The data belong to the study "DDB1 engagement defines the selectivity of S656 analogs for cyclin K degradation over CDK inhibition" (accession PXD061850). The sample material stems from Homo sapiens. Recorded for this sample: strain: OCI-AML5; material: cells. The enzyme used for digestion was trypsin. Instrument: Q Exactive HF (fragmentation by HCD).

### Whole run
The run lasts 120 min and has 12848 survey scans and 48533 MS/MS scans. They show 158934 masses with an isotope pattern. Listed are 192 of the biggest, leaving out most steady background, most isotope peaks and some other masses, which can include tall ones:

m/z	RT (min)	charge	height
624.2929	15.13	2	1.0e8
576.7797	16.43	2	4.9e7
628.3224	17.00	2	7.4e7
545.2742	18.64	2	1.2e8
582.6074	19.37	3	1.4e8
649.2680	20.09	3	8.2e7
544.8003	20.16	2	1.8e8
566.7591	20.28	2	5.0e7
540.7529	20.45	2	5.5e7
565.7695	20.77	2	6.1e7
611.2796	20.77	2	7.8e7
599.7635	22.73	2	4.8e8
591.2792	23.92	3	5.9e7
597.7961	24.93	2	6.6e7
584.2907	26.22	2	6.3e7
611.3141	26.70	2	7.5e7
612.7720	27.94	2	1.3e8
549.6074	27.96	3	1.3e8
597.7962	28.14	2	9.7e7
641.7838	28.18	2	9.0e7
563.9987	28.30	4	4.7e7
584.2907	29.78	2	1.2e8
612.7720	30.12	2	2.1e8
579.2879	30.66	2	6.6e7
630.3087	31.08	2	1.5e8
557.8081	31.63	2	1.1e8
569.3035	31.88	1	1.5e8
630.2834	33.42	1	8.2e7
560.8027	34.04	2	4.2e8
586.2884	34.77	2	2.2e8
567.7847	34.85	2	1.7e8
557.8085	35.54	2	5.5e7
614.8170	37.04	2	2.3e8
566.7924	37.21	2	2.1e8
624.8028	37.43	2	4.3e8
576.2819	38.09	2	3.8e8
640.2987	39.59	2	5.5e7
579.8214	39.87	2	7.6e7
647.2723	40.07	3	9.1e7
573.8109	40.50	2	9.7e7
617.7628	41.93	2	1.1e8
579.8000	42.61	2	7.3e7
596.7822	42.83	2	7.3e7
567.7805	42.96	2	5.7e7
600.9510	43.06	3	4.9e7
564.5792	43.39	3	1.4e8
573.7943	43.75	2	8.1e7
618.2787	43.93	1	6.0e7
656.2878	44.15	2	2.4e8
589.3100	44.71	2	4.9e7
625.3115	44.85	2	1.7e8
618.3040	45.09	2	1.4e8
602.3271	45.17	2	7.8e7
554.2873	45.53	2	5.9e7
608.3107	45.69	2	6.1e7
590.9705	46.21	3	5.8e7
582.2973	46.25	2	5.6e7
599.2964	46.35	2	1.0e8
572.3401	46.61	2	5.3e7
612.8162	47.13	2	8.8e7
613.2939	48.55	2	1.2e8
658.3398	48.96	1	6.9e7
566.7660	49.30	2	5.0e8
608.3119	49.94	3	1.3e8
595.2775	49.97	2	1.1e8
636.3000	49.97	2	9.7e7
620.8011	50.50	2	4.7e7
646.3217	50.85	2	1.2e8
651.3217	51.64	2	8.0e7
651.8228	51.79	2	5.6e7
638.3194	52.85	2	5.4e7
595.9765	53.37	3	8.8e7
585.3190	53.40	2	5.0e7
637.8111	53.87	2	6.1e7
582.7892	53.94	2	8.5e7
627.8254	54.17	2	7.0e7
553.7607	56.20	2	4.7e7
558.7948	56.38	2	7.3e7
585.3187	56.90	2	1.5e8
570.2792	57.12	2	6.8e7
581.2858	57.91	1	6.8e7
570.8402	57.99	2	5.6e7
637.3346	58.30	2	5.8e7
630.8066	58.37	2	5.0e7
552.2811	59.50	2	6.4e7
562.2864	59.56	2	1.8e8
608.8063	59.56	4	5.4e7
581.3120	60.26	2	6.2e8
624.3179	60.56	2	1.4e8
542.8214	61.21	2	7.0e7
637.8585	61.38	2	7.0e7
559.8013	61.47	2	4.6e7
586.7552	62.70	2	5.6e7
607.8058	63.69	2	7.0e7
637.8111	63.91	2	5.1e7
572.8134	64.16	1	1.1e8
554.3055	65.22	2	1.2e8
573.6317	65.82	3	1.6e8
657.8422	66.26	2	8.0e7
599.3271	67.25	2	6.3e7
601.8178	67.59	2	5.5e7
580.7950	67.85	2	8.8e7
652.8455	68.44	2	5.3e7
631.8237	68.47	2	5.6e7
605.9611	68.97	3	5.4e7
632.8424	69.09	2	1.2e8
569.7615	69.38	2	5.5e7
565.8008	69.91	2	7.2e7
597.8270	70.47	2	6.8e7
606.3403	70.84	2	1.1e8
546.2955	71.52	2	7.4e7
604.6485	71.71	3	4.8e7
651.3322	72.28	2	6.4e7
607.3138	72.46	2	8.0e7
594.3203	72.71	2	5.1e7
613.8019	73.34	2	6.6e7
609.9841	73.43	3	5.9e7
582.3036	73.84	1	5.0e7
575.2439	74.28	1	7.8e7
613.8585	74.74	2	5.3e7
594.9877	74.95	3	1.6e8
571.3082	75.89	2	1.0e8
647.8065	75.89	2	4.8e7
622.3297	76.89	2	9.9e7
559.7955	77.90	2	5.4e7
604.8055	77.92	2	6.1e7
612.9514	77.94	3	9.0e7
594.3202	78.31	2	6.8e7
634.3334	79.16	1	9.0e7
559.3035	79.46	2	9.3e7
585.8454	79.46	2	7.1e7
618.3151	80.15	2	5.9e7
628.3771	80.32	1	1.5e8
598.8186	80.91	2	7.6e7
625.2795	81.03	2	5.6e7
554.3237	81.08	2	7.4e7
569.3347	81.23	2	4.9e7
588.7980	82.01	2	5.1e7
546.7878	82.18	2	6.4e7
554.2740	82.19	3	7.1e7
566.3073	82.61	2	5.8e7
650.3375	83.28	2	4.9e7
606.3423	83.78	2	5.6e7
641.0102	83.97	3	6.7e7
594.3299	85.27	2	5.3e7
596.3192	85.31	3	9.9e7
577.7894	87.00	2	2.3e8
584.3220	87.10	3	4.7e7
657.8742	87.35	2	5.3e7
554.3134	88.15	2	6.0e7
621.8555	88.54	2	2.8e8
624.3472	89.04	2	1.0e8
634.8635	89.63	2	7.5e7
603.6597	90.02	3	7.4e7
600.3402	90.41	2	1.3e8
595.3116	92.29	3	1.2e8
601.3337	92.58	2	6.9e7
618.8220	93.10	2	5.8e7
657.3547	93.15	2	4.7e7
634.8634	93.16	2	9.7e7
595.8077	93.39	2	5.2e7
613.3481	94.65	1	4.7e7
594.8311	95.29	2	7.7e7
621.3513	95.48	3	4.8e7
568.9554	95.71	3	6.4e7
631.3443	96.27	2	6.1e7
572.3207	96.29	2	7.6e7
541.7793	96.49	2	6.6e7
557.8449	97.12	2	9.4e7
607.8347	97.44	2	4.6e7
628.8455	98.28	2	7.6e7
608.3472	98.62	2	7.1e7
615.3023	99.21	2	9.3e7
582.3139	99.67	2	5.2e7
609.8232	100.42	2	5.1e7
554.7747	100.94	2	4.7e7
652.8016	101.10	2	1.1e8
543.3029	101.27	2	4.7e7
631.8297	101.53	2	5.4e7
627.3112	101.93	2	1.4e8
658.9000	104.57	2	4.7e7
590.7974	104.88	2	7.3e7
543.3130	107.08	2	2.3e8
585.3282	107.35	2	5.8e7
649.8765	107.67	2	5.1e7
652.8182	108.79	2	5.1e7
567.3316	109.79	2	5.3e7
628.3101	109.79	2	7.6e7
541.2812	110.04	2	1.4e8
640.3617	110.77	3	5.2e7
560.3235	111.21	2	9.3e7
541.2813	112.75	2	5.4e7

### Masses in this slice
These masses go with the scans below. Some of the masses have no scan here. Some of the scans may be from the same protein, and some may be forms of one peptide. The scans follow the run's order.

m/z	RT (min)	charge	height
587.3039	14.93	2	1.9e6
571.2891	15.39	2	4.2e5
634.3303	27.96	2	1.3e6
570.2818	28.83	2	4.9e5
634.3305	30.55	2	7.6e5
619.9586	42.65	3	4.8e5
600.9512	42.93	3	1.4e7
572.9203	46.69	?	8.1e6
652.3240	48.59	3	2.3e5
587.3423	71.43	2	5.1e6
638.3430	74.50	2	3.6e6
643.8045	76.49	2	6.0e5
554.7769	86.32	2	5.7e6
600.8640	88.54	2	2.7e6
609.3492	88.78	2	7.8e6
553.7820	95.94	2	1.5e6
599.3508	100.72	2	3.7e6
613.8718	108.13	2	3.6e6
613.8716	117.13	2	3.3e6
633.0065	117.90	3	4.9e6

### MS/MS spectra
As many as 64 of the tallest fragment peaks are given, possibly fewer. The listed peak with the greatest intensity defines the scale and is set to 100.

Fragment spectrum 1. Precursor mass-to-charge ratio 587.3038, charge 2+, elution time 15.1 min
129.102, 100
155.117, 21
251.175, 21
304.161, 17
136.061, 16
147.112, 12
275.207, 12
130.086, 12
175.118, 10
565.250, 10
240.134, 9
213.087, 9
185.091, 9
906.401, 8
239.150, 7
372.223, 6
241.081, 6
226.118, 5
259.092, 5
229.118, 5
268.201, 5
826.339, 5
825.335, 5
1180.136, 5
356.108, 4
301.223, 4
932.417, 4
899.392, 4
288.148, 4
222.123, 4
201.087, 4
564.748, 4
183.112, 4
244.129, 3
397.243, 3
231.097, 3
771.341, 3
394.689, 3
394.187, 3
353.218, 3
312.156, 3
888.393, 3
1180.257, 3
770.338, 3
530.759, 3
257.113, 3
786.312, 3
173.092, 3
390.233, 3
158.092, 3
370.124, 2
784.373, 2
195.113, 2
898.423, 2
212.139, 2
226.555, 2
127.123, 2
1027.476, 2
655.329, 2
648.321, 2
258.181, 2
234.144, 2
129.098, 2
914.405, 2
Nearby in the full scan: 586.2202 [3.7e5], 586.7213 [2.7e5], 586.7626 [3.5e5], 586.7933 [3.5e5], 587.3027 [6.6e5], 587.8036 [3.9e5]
Annotated peaks: 147.112 [y1 +K]; 275.207 [y2 +K]; 390.233 [y3 +D]; 648.321 [y5 +EE]; 906.401 [y7 +EE]; 268.201 [b2 +[+26.0157]-LK]; 397.243 [b3 +E]; 655.329 [b5 +EE]; 784.373 [b6 +E]; 899.392 [b7 +D]; 129.102 [y1-H2O]; 130.086 [y1-NH3]; 258.181 [y2-NH3]; 372.223 [y3-H2O]; 888.393 [y7-H2O]; 251.175 [b2-NH3]
ID: [+26.0157]-LKEEEEDKK
Match confidence: 0.70
Could also be: none of these (0.30)
Source protein: Calreticulin (CALR, P27797), if the peptide is right

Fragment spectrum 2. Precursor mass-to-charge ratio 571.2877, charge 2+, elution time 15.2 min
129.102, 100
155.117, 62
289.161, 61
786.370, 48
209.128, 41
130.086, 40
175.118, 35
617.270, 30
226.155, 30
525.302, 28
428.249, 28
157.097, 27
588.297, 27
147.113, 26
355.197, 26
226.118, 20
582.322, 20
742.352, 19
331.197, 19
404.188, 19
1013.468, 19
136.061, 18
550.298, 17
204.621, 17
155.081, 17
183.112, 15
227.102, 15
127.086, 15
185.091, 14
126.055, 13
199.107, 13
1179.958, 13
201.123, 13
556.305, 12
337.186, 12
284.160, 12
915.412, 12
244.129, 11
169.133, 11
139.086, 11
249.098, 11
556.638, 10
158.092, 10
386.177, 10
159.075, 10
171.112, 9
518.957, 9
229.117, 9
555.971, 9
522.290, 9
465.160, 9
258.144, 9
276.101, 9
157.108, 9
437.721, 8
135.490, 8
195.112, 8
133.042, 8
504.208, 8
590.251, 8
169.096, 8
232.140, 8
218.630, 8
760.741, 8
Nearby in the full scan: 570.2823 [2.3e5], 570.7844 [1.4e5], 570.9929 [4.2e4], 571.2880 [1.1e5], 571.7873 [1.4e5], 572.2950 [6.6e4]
Annotated peaks: 147.113 [y1 +K]; 331.197 [y3 +PS]; 428.249 [y4 +P]; 525.302 [y5 +P]; 582.322 [y6 +G]; 742.352 [y7 +C[+57.0215]]; 1013.468 [y10 +DGV]; 244.129 [b2 +KD]; 617.270 [b6]; 129.102 [y1-H2O]; 130.086 [y1-NH3]; 226.118 [b2-H2O]; 227.102 [b2-NH3]; 133.042 [immonium C(cam)]
ID: KDGVC[+57.0215]GPPPSK
Match confidence: 0.99
Could also be: none close
Source protein: RNA cytosine C(5)-methyltransferase NSUN2 (NSUN2, Q08J23)

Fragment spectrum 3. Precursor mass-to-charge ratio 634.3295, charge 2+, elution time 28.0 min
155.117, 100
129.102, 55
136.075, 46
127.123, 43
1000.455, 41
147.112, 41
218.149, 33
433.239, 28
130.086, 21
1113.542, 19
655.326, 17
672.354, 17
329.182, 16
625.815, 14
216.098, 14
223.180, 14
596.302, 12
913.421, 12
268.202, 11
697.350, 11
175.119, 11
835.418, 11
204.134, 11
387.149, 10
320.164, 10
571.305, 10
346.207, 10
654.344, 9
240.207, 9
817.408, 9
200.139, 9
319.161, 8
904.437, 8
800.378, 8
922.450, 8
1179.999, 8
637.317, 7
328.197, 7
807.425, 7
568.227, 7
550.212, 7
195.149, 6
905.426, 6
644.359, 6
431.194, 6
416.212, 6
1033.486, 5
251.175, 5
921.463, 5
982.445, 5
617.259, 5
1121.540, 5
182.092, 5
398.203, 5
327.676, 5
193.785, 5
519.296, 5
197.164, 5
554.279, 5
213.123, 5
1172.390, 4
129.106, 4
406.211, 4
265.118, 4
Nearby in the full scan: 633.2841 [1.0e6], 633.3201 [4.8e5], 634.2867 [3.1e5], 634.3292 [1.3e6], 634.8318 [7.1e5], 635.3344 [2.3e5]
Annotated peaks: 147.112 [y1 +K]; 218.149 [y2 +A]; 346.207 [y3 +Q]; 433.239 [y4 +S]; 596.302 [y5 +Y]; 697.350 [y6 +T]; 913.421 [y8 +SE]; 1000.455 [y9 +S]; 1113.542 [y10 +L]; 155.117 [b1 +[+26.0157]-K]; 268.202 [b2 +L]; 571.305 [b5 +SSE]; 672.354 [b6 +T]; 835.418 [b7 +Y]; 922.450 [b8 +S]; 1121.540 [b10 +QA]; 129.102 [y1-H2O]; 130.086 [y1-NH3]; 200.139 [y2-H2O]; 328.197 [y3-H2O]; 329.182 [y3-NH3]; 416.212 [y4-NH3]; 982.445 [y9-H2O]; 251.175 [b2-NH3]; 554.279 [b5-NH3]; 654.344 [b6-H2O]; 655.326 [b6-NH3]; 327.676 [b6-H2O²⁺]; 817.408 [b7-H2O]; 904.437 [b8-H2O]; 905.426 [b8-NH3]; 1033.486 [b9-NH3]; 127.123 [a1]; 240.207 [a2]; 644.359 [a6]; 807.425 [a7]; 625.815 [parent-NH3²⁺]; 216.098 [int. SQ]; 265.118 [int. TY]; 136.075 [immonium Y]
ID: [+26.0157]-KLSSETYSQAK
Match confidence: 0.90
Could also be: none close
Source protein: RNA cytosine C(5)-methyltransferase NSUN2 (NSUN2, Q08J23)

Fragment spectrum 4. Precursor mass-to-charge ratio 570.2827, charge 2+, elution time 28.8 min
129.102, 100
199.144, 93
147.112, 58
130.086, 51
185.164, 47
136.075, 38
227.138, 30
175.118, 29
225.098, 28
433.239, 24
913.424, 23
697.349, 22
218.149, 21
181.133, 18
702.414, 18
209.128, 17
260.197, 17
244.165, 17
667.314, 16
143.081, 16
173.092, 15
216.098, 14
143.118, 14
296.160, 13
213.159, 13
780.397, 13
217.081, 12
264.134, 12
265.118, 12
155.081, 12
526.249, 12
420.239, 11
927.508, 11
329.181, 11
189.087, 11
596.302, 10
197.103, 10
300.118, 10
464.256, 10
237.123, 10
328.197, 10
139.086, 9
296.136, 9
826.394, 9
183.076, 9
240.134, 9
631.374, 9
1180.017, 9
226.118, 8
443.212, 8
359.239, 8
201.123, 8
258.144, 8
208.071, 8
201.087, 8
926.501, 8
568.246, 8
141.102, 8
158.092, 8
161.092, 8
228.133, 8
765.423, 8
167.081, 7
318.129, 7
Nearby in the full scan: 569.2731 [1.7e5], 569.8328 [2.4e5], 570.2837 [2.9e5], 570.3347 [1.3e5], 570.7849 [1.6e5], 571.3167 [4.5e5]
Compared with scan 3, this peptide measures about 128.09 Da lighter. The peaks in common include scan 3's y1, y2, y4, y5, y6 and y8. Shifted by that mass: scan 3's b5 to 443.212 (b4 here).
Annotated peaks: 147.112 [y1 +K]; 218.149 [y2 +A]; 433.239 [y4 +SQ]; 596.302 [y5 +Y]; 697.349 [y6 +T]; 826.394 [y7 +E]; 913.424 [y8 +S]; 227.138 [b2 +[+26.0157]-LS]; 443.212 [b4 +SE]; 129.102 [y1-H2O]; 130.086 [y1-NH3]; 201.123 [y2-NH3]; 328.197 [y3-H2O]; 329.181 [y3-NH3]; 209.128 [b2-H2O]; 296.160 [b3-H2O]; 526.249 [b5-H2O]; 199.144 [a2]; 189.087 [int. SE-CO]; 216.098 [int. SQ]; 217.081 [int. SE]; 237.123 [int. TY-CO]; 265.118 [int. TY]; 300.118 [int. SET-H2O]; 318.129 [int. SET]; 136.075 [immonium Y]
ID: [+26.0157]-LSSETYSQAK
Match confidence: 0.90
Could also be: none close
Source protein: RNA cytosine C(5)-methyltransferase NSUN2 (NSUN2, Q08J23)

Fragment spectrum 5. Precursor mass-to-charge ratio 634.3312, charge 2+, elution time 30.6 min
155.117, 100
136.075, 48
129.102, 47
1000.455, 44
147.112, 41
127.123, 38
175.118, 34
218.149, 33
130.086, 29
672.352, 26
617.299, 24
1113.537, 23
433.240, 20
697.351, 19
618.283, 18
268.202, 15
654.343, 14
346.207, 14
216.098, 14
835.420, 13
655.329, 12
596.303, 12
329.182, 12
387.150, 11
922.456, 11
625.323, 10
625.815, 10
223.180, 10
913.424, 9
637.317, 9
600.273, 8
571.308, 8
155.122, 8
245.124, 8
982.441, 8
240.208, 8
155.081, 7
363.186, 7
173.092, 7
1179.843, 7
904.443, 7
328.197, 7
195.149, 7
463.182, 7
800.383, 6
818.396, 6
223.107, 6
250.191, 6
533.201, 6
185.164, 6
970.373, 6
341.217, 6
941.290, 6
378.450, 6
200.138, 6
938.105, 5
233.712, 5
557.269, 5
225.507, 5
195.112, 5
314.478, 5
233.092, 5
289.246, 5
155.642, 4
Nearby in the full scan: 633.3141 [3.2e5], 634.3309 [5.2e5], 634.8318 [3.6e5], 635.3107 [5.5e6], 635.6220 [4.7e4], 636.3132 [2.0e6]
Same precursor as scan 3, but 3 min later. Recurring here: scan 3's y2, y3, y4, y5, y6, y8, y9 and y10.
Annotated peaks: 147.112 [y1 +K]; 218.149 [y2 +A]; 346.207 [y3 +Q]; 433.240 [y4 +S]; 596.303 [y5 +Y]; 697.351 [y6 +T]; 913.424 [y8 +SE]; 1000.455 [y9 +S]; 1113.537 [y10 +L]; 557.269 [y10²⁺]; 155.117 [b1 +[+26.0157]-K]; 268.202 [b2 +L]; 571.308 [b5 +SSE]; 672.352 [b6 +T]; 835.420 [b7 +Y]; 922.456 [b8 +S]; 129.102 [y1-H2O]; 130.086 [y1-NH3]; 200.138 [y2-H2O]; 328.197 [y3-H2O]; 329.182 [y3-NH3]; 982.441 [y9-H2O]; 250.191 [b2-H2O]; 654.343 [b6-H2O]; 655.329 [b6-NH3]; 818.396 [b7-NH3]; 904.443 [b8-H2O]; 127.123 [a1]; 240.208 [a2]; 625.323 [parent-H2O²⁺]; 625.815 [parent-NH3²⁺]; 216.098 [int. SQ]; 136.075 [immonium Y]
ID: [+26.0157]-KLSSETYSQAK
Match confidence: 0.90
Could also be: none close
Source protein: RNA cytosine C(5)-methyltransferase NSUN2 (NSUN2, Q08J23)

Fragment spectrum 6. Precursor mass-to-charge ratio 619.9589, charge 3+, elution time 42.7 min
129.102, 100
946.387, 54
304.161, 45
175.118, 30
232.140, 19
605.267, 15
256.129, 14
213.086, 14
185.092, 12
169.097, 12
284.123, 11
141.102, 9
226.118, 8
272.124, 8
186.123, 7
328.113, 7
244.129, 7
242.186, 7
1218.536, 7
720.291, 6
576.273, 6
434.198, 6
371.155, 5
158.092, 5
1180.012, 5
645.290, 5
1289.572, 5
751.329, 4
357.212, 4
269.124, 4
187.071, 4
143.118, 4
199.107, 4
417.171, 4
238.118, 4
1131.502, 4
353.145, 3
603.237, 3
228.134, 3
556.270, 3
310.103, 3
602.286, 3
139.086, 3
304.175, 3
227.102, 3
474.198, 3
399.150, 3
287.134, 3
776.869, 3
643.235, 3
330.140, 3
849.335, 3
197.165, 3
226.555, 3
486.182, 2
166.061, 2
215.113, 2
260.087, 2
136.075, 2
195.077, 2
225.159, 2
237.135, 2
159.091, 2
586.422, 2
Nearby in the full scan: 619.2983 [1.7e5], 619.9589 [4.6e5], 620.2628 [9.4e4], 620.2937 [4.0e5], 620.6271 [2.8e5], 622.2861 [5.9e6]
Annotated peaks: 175.118 [y1 +R]; 304.161 [y2 +E]; 605.267 [y4 +WD]; 720.291 [y5 +D]; 849.335 [y6 +E]; 946.387 [y7 +P]; 1131.502 [y8 +K[+57.0215]]; 1218.536 [y9 +S]; 1289.572 [y10 +A]; 645.290 [y10²⁺]; 751.329 [y12²⁺ +PD]; 242.186 [b2 +IK]; 357.212 [b3 +D]; 158.092 [y1-NH3]; 287.134 [y2-NH3]; 225.159 [b2-NH3]; 284.123 [int. PDA]; 328.113 [int. DPD]; 371.155 [int. PDAS]; 399.150 [int. DPDA]; 556.270 [int. PDASK[+57.0215]]; 643.235 [int. PEDWD]; 159.091 [immonium W]
ID: IKDPDASK[+57.0215]PEDWDER
Match confidence: 0.90
Could also be: none close
Source protein: Calreticulin (CALR, P27797)

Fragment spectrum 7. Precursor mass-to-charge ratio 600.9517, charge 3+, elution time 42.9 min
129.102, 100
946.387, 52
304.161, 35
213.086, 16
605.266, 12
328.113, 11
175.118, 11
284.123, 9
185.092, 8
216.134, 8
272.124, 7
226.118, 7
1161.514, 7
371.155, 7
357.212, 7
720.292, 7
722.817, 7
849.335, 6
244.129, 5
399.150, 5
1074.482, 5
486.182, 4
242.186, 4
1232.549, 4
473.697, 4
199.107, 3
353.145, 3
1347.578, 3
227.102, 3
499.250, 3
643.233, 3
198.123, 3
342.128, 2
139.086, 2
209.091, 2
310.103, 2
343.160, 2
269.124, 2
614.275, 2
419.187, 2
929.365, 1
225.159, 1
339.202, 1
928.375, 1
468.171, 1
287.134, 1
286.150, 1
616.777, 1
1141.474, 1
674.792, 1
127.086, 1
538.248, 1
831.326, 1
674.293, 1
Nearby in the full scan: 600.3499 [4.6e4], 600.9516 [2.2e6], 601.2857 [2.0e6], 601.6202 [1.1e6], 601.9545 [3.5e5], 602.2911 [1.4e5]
Against scan 6, this peptide measures about 57.02 Da lighter. Shared peaks include scan 6's b2, b3, y1, y2, y4, y5, y6 and y7. Moved by the same mass, divided by the ion's charge: that scan's y8 to 1074.482, y9 to 1161.514, y10 to 1232.549, y10²⁺ to 616.777, y12²⁺ to 722.817.
Annotated peaks: 175.118 [y1 +R]; 304.161 [y2 +E]; 419.187 [y3 +D]; 605.266 [y4 +W]; 720.292 [y5 +D]; 849.335 [y6 +E]; 946.387 [y7 +P]; 473.697 [y7²⁺]; 1074.482 [y8 +K]; 1161.514 [y9 +S]; 1232.549 [y10 +A]; 616.777 [y10²⁺]; 1347.578 [y11 +D]; 674.293 [y11²⁺]; 722.817 [y12²⁺ +P]; 242.186 [b2 +IK]; 357.212 [b3 +D]; 286.150 [y2-H2O]; 287.134 [y2-NH3]; 831.326 [y6-H2O]; 928.375 [y7-H2O]; 929.365 [y7-NH3]; 225.159 [b2-NH3]; 339.202 [b3-H2O]; 185.092 [int. DP-CO]; 198.123 [int. SK-H2O]; 199.107 [int. PE-CO]; 209.091 [int. PE-H2O]; 213.086 [int. DP]; 216.134 [int. SK]; 227.102 [int. PE]; 244.129 [int. KD]; 284.123 [int. PDA]; 328.113 [int. DPD]; 342.128 [int. PED]; 371.155 [int. PDAS]; 399.150 [int. DPDA]; 499.250 [int. PDASK]; 643.233 [int. PEDWD]; 674.792 [y11²⁺ iso1]
ID: IKDPDASKPEDWDER
Match confidence: 0.99
Could also be: none close
Source protein: Calreticulin (CALR, P27797)

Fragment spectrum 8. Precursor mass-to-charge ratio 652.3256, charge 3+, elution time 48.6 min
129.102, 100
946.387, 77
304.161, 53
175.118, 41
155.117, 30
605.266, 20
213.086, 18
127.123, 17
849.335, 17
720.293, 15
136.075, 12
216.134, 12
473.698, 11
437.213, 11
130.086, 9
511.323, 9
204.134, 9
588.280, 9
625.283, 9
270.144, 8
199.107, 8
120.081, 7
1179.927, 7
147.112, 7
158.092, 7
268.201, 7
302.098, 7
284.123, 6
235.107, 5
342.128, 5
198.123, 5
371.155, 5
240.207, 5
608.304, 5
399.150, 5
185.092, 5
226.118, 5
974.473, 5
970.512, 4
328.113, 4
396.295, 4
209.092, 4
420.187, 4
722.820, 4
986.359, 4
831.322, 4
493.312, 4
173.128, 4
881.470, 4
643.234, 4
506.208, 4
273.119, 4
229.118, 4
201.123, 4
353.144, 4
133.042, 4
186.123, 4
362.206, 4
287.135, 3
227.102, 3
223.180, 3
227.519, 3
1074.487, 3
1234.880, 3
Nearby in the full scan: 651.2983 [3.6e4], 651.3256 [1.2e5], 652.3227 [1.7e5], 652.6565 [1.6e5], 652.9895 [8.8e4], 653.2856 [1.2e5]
Against scan 6, the neutral mass is about 97.10 Da heavier. Shared peaks include that scan's y1, y2, y4, y5, y6 and y7.
Annotated peaks: 175.118 [y1 +R]; 304.161 [y2 +E]; 605.266 [y4 +WD]; 720.293 [y5 +D]; 849.335 [y6 +E]; 946.387 [y7 +P]; 473.698 [y7²⁺]; 1074.487 [y8 +K]; 722.820 [y12²⁺]; 155.117 [b1 +[+26.0157]-K]; 268.201 [b2 +I]; 396.295 [b3 +K]; 511.323 [b4 +D]; 362.206 [b6²⁺ +PD]; 881.470 [b8 +AS]; 158.092 [y1-NH3]; 287.135 [y2-NH3]; 831.322 [y6-H2O]; 493.312 [b4-H2O]; 127.123 [a1]; 240.207 [a2]; 185.092 [int. DP-CO]; 198.123 [int. SK-H2O]; 199.107 [int. PE-CO]; 209.092 [int. PE-H2O]; 213.086 [int. DP]; 216.134 [int. SK]; 227.102 [int. PE]; 284.123 [int. PDA]; 328.113 [int. DPD]; 342.128 [int. PED]; 371.155 [int. PDAS]; 399.150 [int. DPDA]; 643.234 [int. PEDWD]
ID: [+26.0157]-KIKDPDASKPEDWDER
Match confidence: 0.85
Could also be: none of these (0.15)
Source protein: Calreticulin (CALR, P27797)

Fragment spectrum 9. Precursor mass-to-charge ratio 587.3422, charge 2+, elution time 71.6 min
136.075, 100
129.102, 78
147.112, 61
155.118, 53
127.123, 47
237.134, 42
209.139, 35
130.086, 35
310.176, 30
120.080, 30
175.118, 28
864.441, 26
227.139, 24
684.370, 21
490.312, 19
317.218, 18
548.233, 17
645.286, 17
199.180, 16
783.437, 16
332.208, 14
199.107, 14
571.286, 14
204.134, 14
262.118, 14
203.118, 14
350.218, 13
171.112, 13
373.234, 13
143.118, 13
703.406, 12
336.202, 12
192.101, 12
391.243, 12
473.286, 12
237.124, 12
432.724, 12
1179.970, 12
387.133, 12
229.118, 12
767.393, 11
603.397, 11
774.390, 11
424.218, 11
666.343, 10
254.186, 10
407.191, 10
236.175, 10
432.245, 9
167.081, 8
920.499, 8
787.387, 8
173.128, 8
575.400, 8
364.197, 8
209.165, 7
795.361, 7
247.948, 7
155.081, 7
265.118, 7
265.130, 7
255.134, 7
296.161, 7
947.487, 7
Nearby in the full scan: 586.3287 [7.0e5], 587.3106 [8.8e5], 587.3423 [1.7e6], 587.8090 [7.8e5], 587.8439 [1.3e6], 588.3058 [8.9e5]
Annotated peaks: 147.112 [y1 +K]; 310.176 [y2 +Y]; 424.218 [y3 +N]; 571.286 [y4 +F]; 684.370 [y5 +I]; 783.437 [y6 +V]; 920.499 [y7 +H]; 155.118 [b1 +[+26.0157]-K]; 254.186 [b2 +V]; 391.243 [b3 +H]; 490.312 [b4 +V]; 603.397 [b5 +I]; 129.102 [y1-H2O]; 130.086 [y1-NH3]; 407.191 [y3-NH3]; 236.175 [b2-H2O]; 373.234 [b3-H2O]; 473.286 [b4-NH3]; 127.123 [a1]; 575.400 [a5]; 209.139 [int. VH-CO]; 237.134 [int. VH]; 262.118 [int. FN]; 336.202 [int. VHV]; 350.218 [int. HVI]; 120.080 [immonium F]; 136.075 [immonium Y]
ID: [+26.0157]-KVHVIFNYK
Match confidence: 0.85
Could also be: none of these (0.15)
Source protein: Calreticulin (CALR, P27797)

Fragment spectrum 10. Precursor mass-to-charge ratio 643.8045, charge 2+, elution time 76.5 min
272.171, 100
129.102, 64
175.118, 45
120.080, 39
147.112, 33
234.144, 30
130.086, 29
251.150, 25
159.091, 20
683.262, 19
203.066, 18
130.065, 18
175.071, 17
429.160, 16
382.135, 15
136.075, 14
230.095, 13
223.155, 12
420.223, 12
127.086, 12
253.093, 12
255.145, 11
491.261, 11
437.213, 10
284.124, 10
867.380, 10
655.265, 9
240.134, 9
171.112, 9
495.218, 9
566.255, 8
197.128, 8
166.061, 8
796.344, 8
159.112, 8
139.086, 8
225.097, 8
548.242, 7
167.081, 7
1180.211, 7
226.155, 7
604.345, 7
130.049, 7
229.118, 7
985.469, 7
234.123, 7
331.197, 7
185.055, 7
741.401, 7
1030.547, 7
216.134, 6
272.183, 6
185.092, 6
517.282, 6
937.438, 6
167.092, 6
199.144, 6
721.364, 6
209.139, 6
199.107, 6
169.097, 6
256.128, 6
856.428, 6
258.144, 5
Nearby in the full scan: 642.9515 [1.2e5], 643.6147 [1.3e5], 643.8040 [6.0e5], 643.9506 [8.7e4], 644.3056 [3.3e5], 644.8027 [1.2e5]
Annotated peaks: 147.112 [y1 +K]; 234.144 [y2 +S]; 420.223 [y3 +W]; 491.261 [y4 +A]; 604.345 [y5 +L]; 741.401 [y6 +H]; 856.428 [y7 +D]; 985.469 [y8 +E]; 203.066 [b2 +DS]; 683.262 [b6]; 796.344 [b7 +L]; 867.380 [b8 +A]; 129.102 [y1-H2O]; 130.086 [y1-NH3]; 216.134 [y2-H2O]; 185.055 [b2-H2O]; 284.124 [b3-H2O]; 175.071 [a2]; 655.265 [a6]; 382.135 [int. EDH]; 437.213 [int. DHLA]; 495.218 [int. EDHL]; 159.091 [immonium W]
ID: DSVEDHLAWSK
Match confidence: 0.99
Could also be: none close
Source protein: Peroxiredoxin-6 (PRDX6, P30041)

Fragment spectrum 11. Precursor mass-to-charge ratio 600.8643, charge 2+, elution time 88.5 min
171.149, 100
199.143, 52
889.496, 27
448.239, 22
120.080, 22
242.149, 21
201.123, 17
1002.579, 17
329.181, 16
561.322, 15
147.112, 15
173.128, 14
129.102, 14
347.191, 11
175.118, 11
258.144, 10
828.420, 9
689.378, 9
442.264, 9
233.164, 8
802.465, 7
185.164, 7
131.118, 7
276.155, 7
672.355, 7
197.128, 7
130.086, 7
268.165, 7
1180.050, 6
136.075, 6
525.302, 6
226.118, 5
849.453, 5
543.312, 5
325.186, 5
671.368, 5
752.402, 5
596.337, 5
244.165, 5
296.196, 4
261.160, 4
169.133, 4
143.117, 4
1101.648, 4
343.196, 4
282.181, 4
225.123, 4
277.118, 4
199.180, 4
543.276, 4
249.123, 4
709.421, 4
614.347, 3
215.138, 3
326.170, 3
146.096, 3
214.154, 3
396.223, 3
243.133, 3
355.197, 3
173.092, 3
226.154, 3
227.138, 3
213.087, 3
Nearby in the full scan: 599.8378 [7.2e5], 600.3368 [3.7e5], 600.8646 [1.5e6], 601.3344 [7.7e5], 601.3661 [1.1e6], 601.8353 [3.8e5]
Annotated peaks: 147.112 [y1 +K]; 276.155 [y2 +E]; 347.191 [y3 +A]; 448.239 [y4 +T]; 561.322 [y5 +L]; 689.378 [y6 +Q]; 802.465 [y7 +L]; 889.496 [y8 +S]; 1002.579 [y9 +I]; 1101.648 [y10 +V]; 199.143 [b2 +VV]; 129.102 [y1-H2O]; 130.086 [y1-NH3]; 258.144 [y2-H2O]; 329.181 [y3-H2O]; 543.312 [y5-H2O]; 671.368 [y6-H2O]; 672.355 [y6-NH3]; 171.149 [a2]; 173.092 [int. TA]; 173.128 [int. IS-CO]; 197.128 [int. LT-H2O]; 201.123 [int. IS]; 214.154 [int. LQ-CO]; 215.138 [int. LT]; 242.149 [int. LQ]; 325.186 [int. QLT-H2O]; 343.196 [int. QLT]; 442.264 [int. ISLQ]
ID: VVISLQLTAEK
Match confidence: 0.99
Could also be: none close
Source protein: Peroxiredoxin-6 (PRDX6, P30041)

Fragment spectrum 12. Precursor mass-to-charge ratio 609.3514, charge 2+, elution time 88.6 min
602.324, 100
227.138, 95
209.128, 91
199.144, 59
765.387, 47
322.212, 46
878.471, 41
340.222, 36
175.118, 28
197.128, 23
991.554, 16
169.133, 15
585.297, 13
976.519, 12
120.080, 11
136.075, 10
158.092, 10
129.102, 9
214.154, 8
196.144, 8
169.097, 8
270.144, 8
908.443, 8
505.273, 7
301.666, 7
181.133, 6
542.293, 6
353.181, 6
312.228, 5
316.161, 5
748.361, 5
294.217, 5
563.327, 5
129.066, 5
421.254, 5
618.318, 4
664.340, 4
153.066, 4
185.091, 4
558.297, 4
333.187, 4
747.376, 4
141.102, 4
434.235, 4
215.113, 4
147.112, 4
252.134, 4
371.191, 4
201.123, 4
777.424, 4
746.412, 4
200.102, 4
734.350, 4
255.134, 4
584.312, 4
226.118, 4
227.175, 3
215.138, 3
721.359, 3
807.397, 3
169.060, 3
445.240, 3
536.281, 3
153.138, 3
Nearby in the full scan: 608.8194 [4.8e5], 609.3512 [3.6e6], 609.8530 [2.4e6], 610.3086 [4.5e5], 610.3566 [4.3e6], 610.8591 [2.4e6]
Annotated peaks: 175.118 [y1 +R]; 333.187 [y3 +TG]; 434.235 [y4 +T]; 505.273 [y5 +A]; 602.324 [y6 +P]; 301.666 [y6²⁺]; 765.387 [y7 +Y]; 878.471 [y8 +L]; 991.554 [y9 +I]; 227.138 [b2 +[+26.0157]-LS]; 340.222 [b3 +I]; 158.092 [y1-NH3]; 215.113 [y2-NH3]; 316.161 [y3-NH3]; 584.312 [y6-H2O]; 585.297 [y6-NH3]; 747.376 [y7-H2O]; 748.361 [y7-NH3]; 209.128 [b2-H2O]; 322.212 [b3-H2O]; 199.144 [a2]; 312.228 [a3]; 141.102 [int. PA-CO]; 169.097 [int. PA]; 201.123 [int. SI]; 227.175 [int. IL]; 252.134 [int. PAT-H2O]; 270.144 [int. PAT]; 371.191 [int. PATT]; 445.240 [int. LYPA]; 136.075 [immonium Y]
ID: [+26.0157]-LSILYPATTGR
Match confidence: 0.90
Could also be: none close
Source protein: Peroxiredoxin-6 (PRDX6, P30041)

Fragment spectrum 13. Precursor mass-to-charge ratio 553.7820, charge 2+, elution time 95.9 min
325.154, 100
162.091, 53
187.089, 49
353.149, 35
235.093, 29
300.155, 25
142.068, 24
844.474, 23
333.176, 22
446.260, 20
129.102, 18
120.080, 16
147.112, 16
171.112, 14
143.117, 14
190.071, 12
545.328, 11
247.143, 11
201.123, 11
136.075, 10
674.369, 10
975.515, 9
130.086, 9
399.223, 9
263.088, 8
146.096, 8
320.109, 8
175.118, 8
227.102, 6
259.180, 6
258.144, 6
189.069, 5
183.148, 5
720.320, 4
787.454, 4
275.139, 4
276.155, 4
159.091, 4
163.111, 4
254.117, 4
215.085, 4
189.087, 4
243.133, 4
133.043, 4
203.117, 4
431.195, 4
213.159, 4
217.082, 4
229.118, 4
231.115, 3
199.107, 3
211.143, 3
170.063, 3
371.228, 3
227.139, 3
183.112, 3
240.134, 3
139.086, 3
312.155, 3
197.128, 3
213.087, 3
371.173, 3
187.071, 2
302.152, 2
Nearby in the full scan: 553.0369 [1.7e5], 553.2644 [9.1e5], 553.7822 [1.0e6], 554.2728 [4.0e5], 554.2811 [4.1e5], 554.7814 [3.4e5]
Annotated peaks: 147.112 [y1 +K]; 276.155 [y2 +E]; 333.176 [y3 +G]; 446.260 [y4 +L]; 545.328 [y5 +V]; 674.369 [y6 +E]; 787.454 [y7 +L]; 844.474 [y8 +G]; 975.515 [y9 +M]; 263.088 [b2 +MM]; 320.109 [b3 +G]; 129.102 [y1-H2O]; 130.086 [y1-NH3]; 258.144 [y2-H2O]; 235.093 [a2]; 300.155 [int. GLE]; 302.152 [int. MGL]; 399.223 [int. GLEV]; 431.195 [int. MGLE]
ID: MMGLEVLGEK
Match confidence: 0.99
Could also be: none close
Source protein: RNA cytosine C(5)-methyltransferase NSUN2 (NSUN2, Q08J23)

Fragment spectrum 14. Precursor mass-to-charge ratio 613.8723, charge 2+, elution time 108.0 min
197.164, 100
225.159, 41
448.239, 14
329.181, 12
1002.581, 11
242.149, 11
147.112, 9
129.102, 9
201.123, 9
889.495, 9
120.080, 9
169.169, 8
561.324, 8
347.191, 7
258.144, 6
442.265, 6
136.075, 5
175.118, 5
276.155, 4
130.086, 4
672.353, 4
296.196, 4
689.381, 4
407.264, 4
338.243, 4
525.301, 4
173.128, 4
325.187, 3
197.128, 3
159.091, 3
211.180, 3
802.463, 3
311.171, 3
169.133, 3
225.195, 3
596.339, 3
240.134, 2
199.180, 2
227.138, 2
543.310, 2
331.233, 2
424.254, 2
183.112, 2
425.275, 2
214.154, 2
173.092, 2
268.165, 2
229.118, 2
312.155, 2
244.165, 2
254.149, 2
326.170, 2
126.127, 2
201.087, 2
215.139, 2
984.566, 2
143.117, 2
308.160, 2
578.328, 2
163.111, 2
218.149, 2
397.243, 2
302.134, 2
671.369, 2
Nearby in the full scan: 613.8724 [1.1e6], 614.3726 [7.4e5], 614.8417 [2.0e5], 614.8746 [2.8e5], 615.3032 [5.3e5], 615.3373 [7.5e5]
Relative to scan 11, the neutral mass is about 26.02 Da heavier. Shared peaks include that scan's y2, y3, y4, y5, y6, y7, y8 and y9. Shifted by that mass: that scan's b2 to 225.159.
Annotated peaks: 147.112 [y1 +K]; 276.155 [y2 +E]; 347.191 [y3 +A]; 448.239 [y4 +T]; 561.324 [y5 +L]; 689.381 [y6 +Q]; 802.463 [y7 +L]; 889.495 [y8 +S]; 1002.581 [y9 +I]; 225.159 [b2 +[+26.0157]-VV]; 338.243 [b3 +I]; 425.275 [b4 +S]; 129.102 [y1-H2O]; 130.086 [y1-NH3]; 258.144 [y2-H2O]; 329.181 [y3-H2O]; 543.310 [y5-H2O]; 671.369 [y6-H2O]; 672.353 [y6-NH3]; 984.566 [y9-H2O]; 407.264 [b4-H2O]; 197.164 [a2]; 173.092 [int. TA]; 173.128 [int. IS-CO]; 183.112 [int. IS-H2O]; 197.128 [int. LT-H2O]; 201.087 [int. AE]; 201.123 [int. IS]; 214.154 [int. LQ-CO]; 215.139 [int. LT]; 242.149 [int. LQ]; 302.134 [int. TAE]; 442.265 [int. ISLQ]
ID: [+26.0157]-VVISLQLTAEK
Match confidence: 0.85
Could also be: none of these (0.15)
Source protein: Peroxiredoxin-6 (PRDX6, P30041)

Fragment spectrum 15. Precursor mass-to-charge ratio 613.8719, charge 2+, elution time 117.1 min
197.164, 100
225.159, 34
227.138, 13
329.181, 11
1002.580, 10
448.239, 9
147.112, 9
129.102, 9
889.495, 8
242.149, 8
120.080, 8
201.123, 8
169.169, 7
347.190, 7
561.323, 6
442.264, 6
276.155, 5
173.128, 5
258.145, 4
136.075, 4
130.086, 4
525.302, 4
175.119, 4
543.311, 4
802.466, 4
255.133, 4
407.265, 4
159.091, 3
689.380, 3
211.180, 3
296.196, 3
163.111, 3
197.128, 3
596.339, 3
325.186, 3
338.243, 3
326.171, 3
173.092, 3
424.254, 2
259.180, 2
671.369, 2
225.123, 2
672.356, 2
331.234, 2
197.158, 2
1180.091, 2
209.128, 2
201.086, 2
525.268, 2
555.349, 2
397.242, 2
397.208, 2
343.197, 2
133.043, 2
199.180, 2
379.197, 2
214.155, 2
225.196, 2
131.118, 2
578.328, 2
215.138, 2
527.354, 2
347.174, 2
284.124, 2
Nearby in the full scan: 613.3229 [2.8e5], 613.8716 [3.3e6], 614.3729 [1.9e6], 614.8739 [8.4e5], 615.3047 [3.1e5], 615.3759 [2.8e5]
Same precursor as scan 14, but 9 min later. Shared peaks include scan 14's y2, y3, y4, y5, y6, y7, y8 and y9.
Annotated peaks: 147.112 [y1 +K]; 276.155 [y2 +E]; 347.190 [y3 +A]; 448.239 [y4 +T]; 561.323 [y5 +L]; 689.380 [y6 +Q]; 802.466 [y7 +L]; 889.495 [y8 +S]; 1002.580 [y9 +I]; 225.159 [b2 +[+26.0157]-VV]; 338.243 [b3 +I]; 129.102 [y1-H2O]; 130.086 [y1-NH3]; 258.145 [y2-H2O]; 329.181 [y3-H2O]; 543.311 [y5-H2O]; 671.369 [y6-H2O]; 672.356 [y6-NH3]; 407.265 [b4-H2O]; 197.164 [a2]; 173.092 [int. TA]; 173.128 [int. IS-CO]; 197.128 [int. LT-H2O]; 201.086 [int. AE]; 201.123 [int. IS]; 214.155 [int. LQ-CO]; 215.138 [int. LT]; 242.149 [int. LQ]; 325.186 [int. QLT-H2O]; 343.197 [int. QLT]; 442.264 [int. ISLQ]
ID: [+26.0157]-VVISLQLTAEK
Match confidence: 0.85
Could also be: none of these (0.15)
Source protein: Peroxiredoxin-6 (PRDX6, P30041)

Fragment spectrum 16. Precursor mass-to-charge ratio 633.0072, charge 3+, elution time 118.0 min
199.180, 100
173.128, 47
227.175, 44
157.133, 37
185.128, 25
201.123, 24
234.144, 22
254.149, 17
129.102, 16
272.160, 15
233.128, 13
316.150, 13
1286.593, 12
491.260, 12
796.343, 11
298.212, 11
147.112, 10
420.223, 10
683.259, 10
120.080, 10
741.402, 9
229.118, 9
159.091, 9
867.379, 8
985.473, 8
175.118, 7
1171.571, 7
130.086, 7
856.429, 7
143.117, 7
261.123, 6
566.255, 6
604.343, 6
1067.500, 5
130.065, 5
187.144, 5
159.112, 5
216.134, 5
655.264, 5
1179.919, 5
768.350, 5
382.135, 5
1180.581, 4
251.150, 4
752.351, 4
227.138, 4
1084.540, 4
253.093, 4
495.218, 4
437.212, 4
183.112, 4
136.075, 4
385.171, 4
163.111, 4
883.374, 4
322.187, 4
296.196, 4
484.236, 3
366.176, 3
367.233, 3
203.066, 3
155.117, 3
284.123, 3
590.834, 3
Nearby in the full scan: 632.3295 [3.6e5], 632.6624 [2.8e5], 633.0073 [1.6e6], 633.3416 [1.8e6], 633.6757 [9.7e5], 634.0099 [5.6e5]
Against scan 10, the neutral mass is about 610.41 Da heavier. The peaks in common include that scan's y1, y2, y3, y4, y5, y6, y7 and y8.
Annotated peaks: 147.112 [y1 +K]; 234.144 [y2 +S]; 420.223 [y3 +W]; 491.260 [y4 +A]; 604.343 [y5 +L]; 741.402 [y6 +H]; 856.429 [y7 +D]; 985.473 [y8 +E]; 1084.540 [y9 +V]; 1171.571 [y10 +S]; 1286.593 [y11 +D]; 227.175 [b2 +LI]; 298.212 [b3 +A]; 129.102 [y1-H2O]; 130.086 [y1-NH3]; 216.134 [y2-H2O]; 484.236 [y8-H2O²⁺]; 199.180 [a2]; 157.133 [int. IA-CO]; 173.128 [int. LS-CO]; 183.112 [int. LS-H2O]; 185.128 [int. IA]; 201.123 [int. LS]; 203.066 [int. DS]; 229.118 [int. ID]; 251.150 [int. HL]; 253.093 [int. DH]; 254.149 [int. ALS-H2O]; 272.160 [int. ALS]; 316.150 [int. SID]; 322.187 [int. HLA]; 366.176 [int. DHL]; 382.135 [int. EDH]; 437.212 [int. DHLA]; 495.218 [int. EDHL]; 159.091 [immonium W]
ID: LIALSIDSVEDHLAWSK
Match confidence: 0.99
Could also be: none close
Source protein: Peroxiredoxin-6 (PRDX6, P30041)

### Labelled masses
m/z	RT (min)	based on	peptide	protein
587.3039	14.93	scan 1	[+26.0157]-LKEEEEDKK (uncertain)	CALR, if the peptide is right
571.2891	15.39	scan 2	KDGVC[+57.0215]GPPPSK	NSUN2
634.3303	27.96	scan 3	[+26.0157]-KLSSETYSQAK	NSUN2
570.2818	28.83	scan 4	[+26.0157]-LSSETYSQAK	NSUN2
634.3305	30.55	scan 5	[+26.0157]-KLSSETYSQAK	NSUN2
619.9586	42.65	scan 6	IKDPDASK[+57.0215]PEDWDER	CALR
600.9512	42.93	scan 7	IKDPDASKPEDWDER	CALR
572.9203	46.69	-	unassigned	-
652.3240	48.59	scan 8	[+26.0157]-KIKDPDASKPEDWDER	CALR
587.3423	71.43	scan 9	[+26.0157]-KVHVIFNYK	CALR
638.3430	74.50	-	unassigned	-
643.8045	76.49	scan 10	DSVEDHLAWSK	PRDX6
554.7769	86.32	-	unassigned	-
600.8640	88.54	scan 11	VVISLQLTAEK	PRDX6
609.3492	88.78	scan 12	[+26.0157]-LSILYPATTGR	PRDX6
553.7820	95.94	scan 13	MMGLEVLGEK	NSUN2
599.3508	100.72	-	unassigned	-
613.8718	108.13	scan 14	[+26.0157]-VVISLQLTAEK	PRDX6
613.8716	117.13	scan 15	[+26.0157]-VVISLQLTAEK	PRDX6
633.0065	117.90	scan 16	LIALSIDSVEDHLAWSK	PRDX6

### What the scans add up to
- Scans 2, 3, 4, 5 and 13: 4 peptides of RNA cytosine C(5)-methyltransferase NSUN2 (NSUN2, Q08J23). These scans cover residues 498-508, 640-650 and 701-710 of its 767 residues.
- Scans 6, 7, 8 and 9: 3 peptides of Calreticulin (CALR, P27797). These scans cover residues 143-151 and 207-222 of its 417 residues. Scan 1 may belong here too.
- Scans 10, 11, 12, 14, 15 and 16: 4 peptides of Peroxiredoxin-6 (PRDX6, P30041). These scans cover residues 68-84, 145-155 and 163-173 of its 224 residues.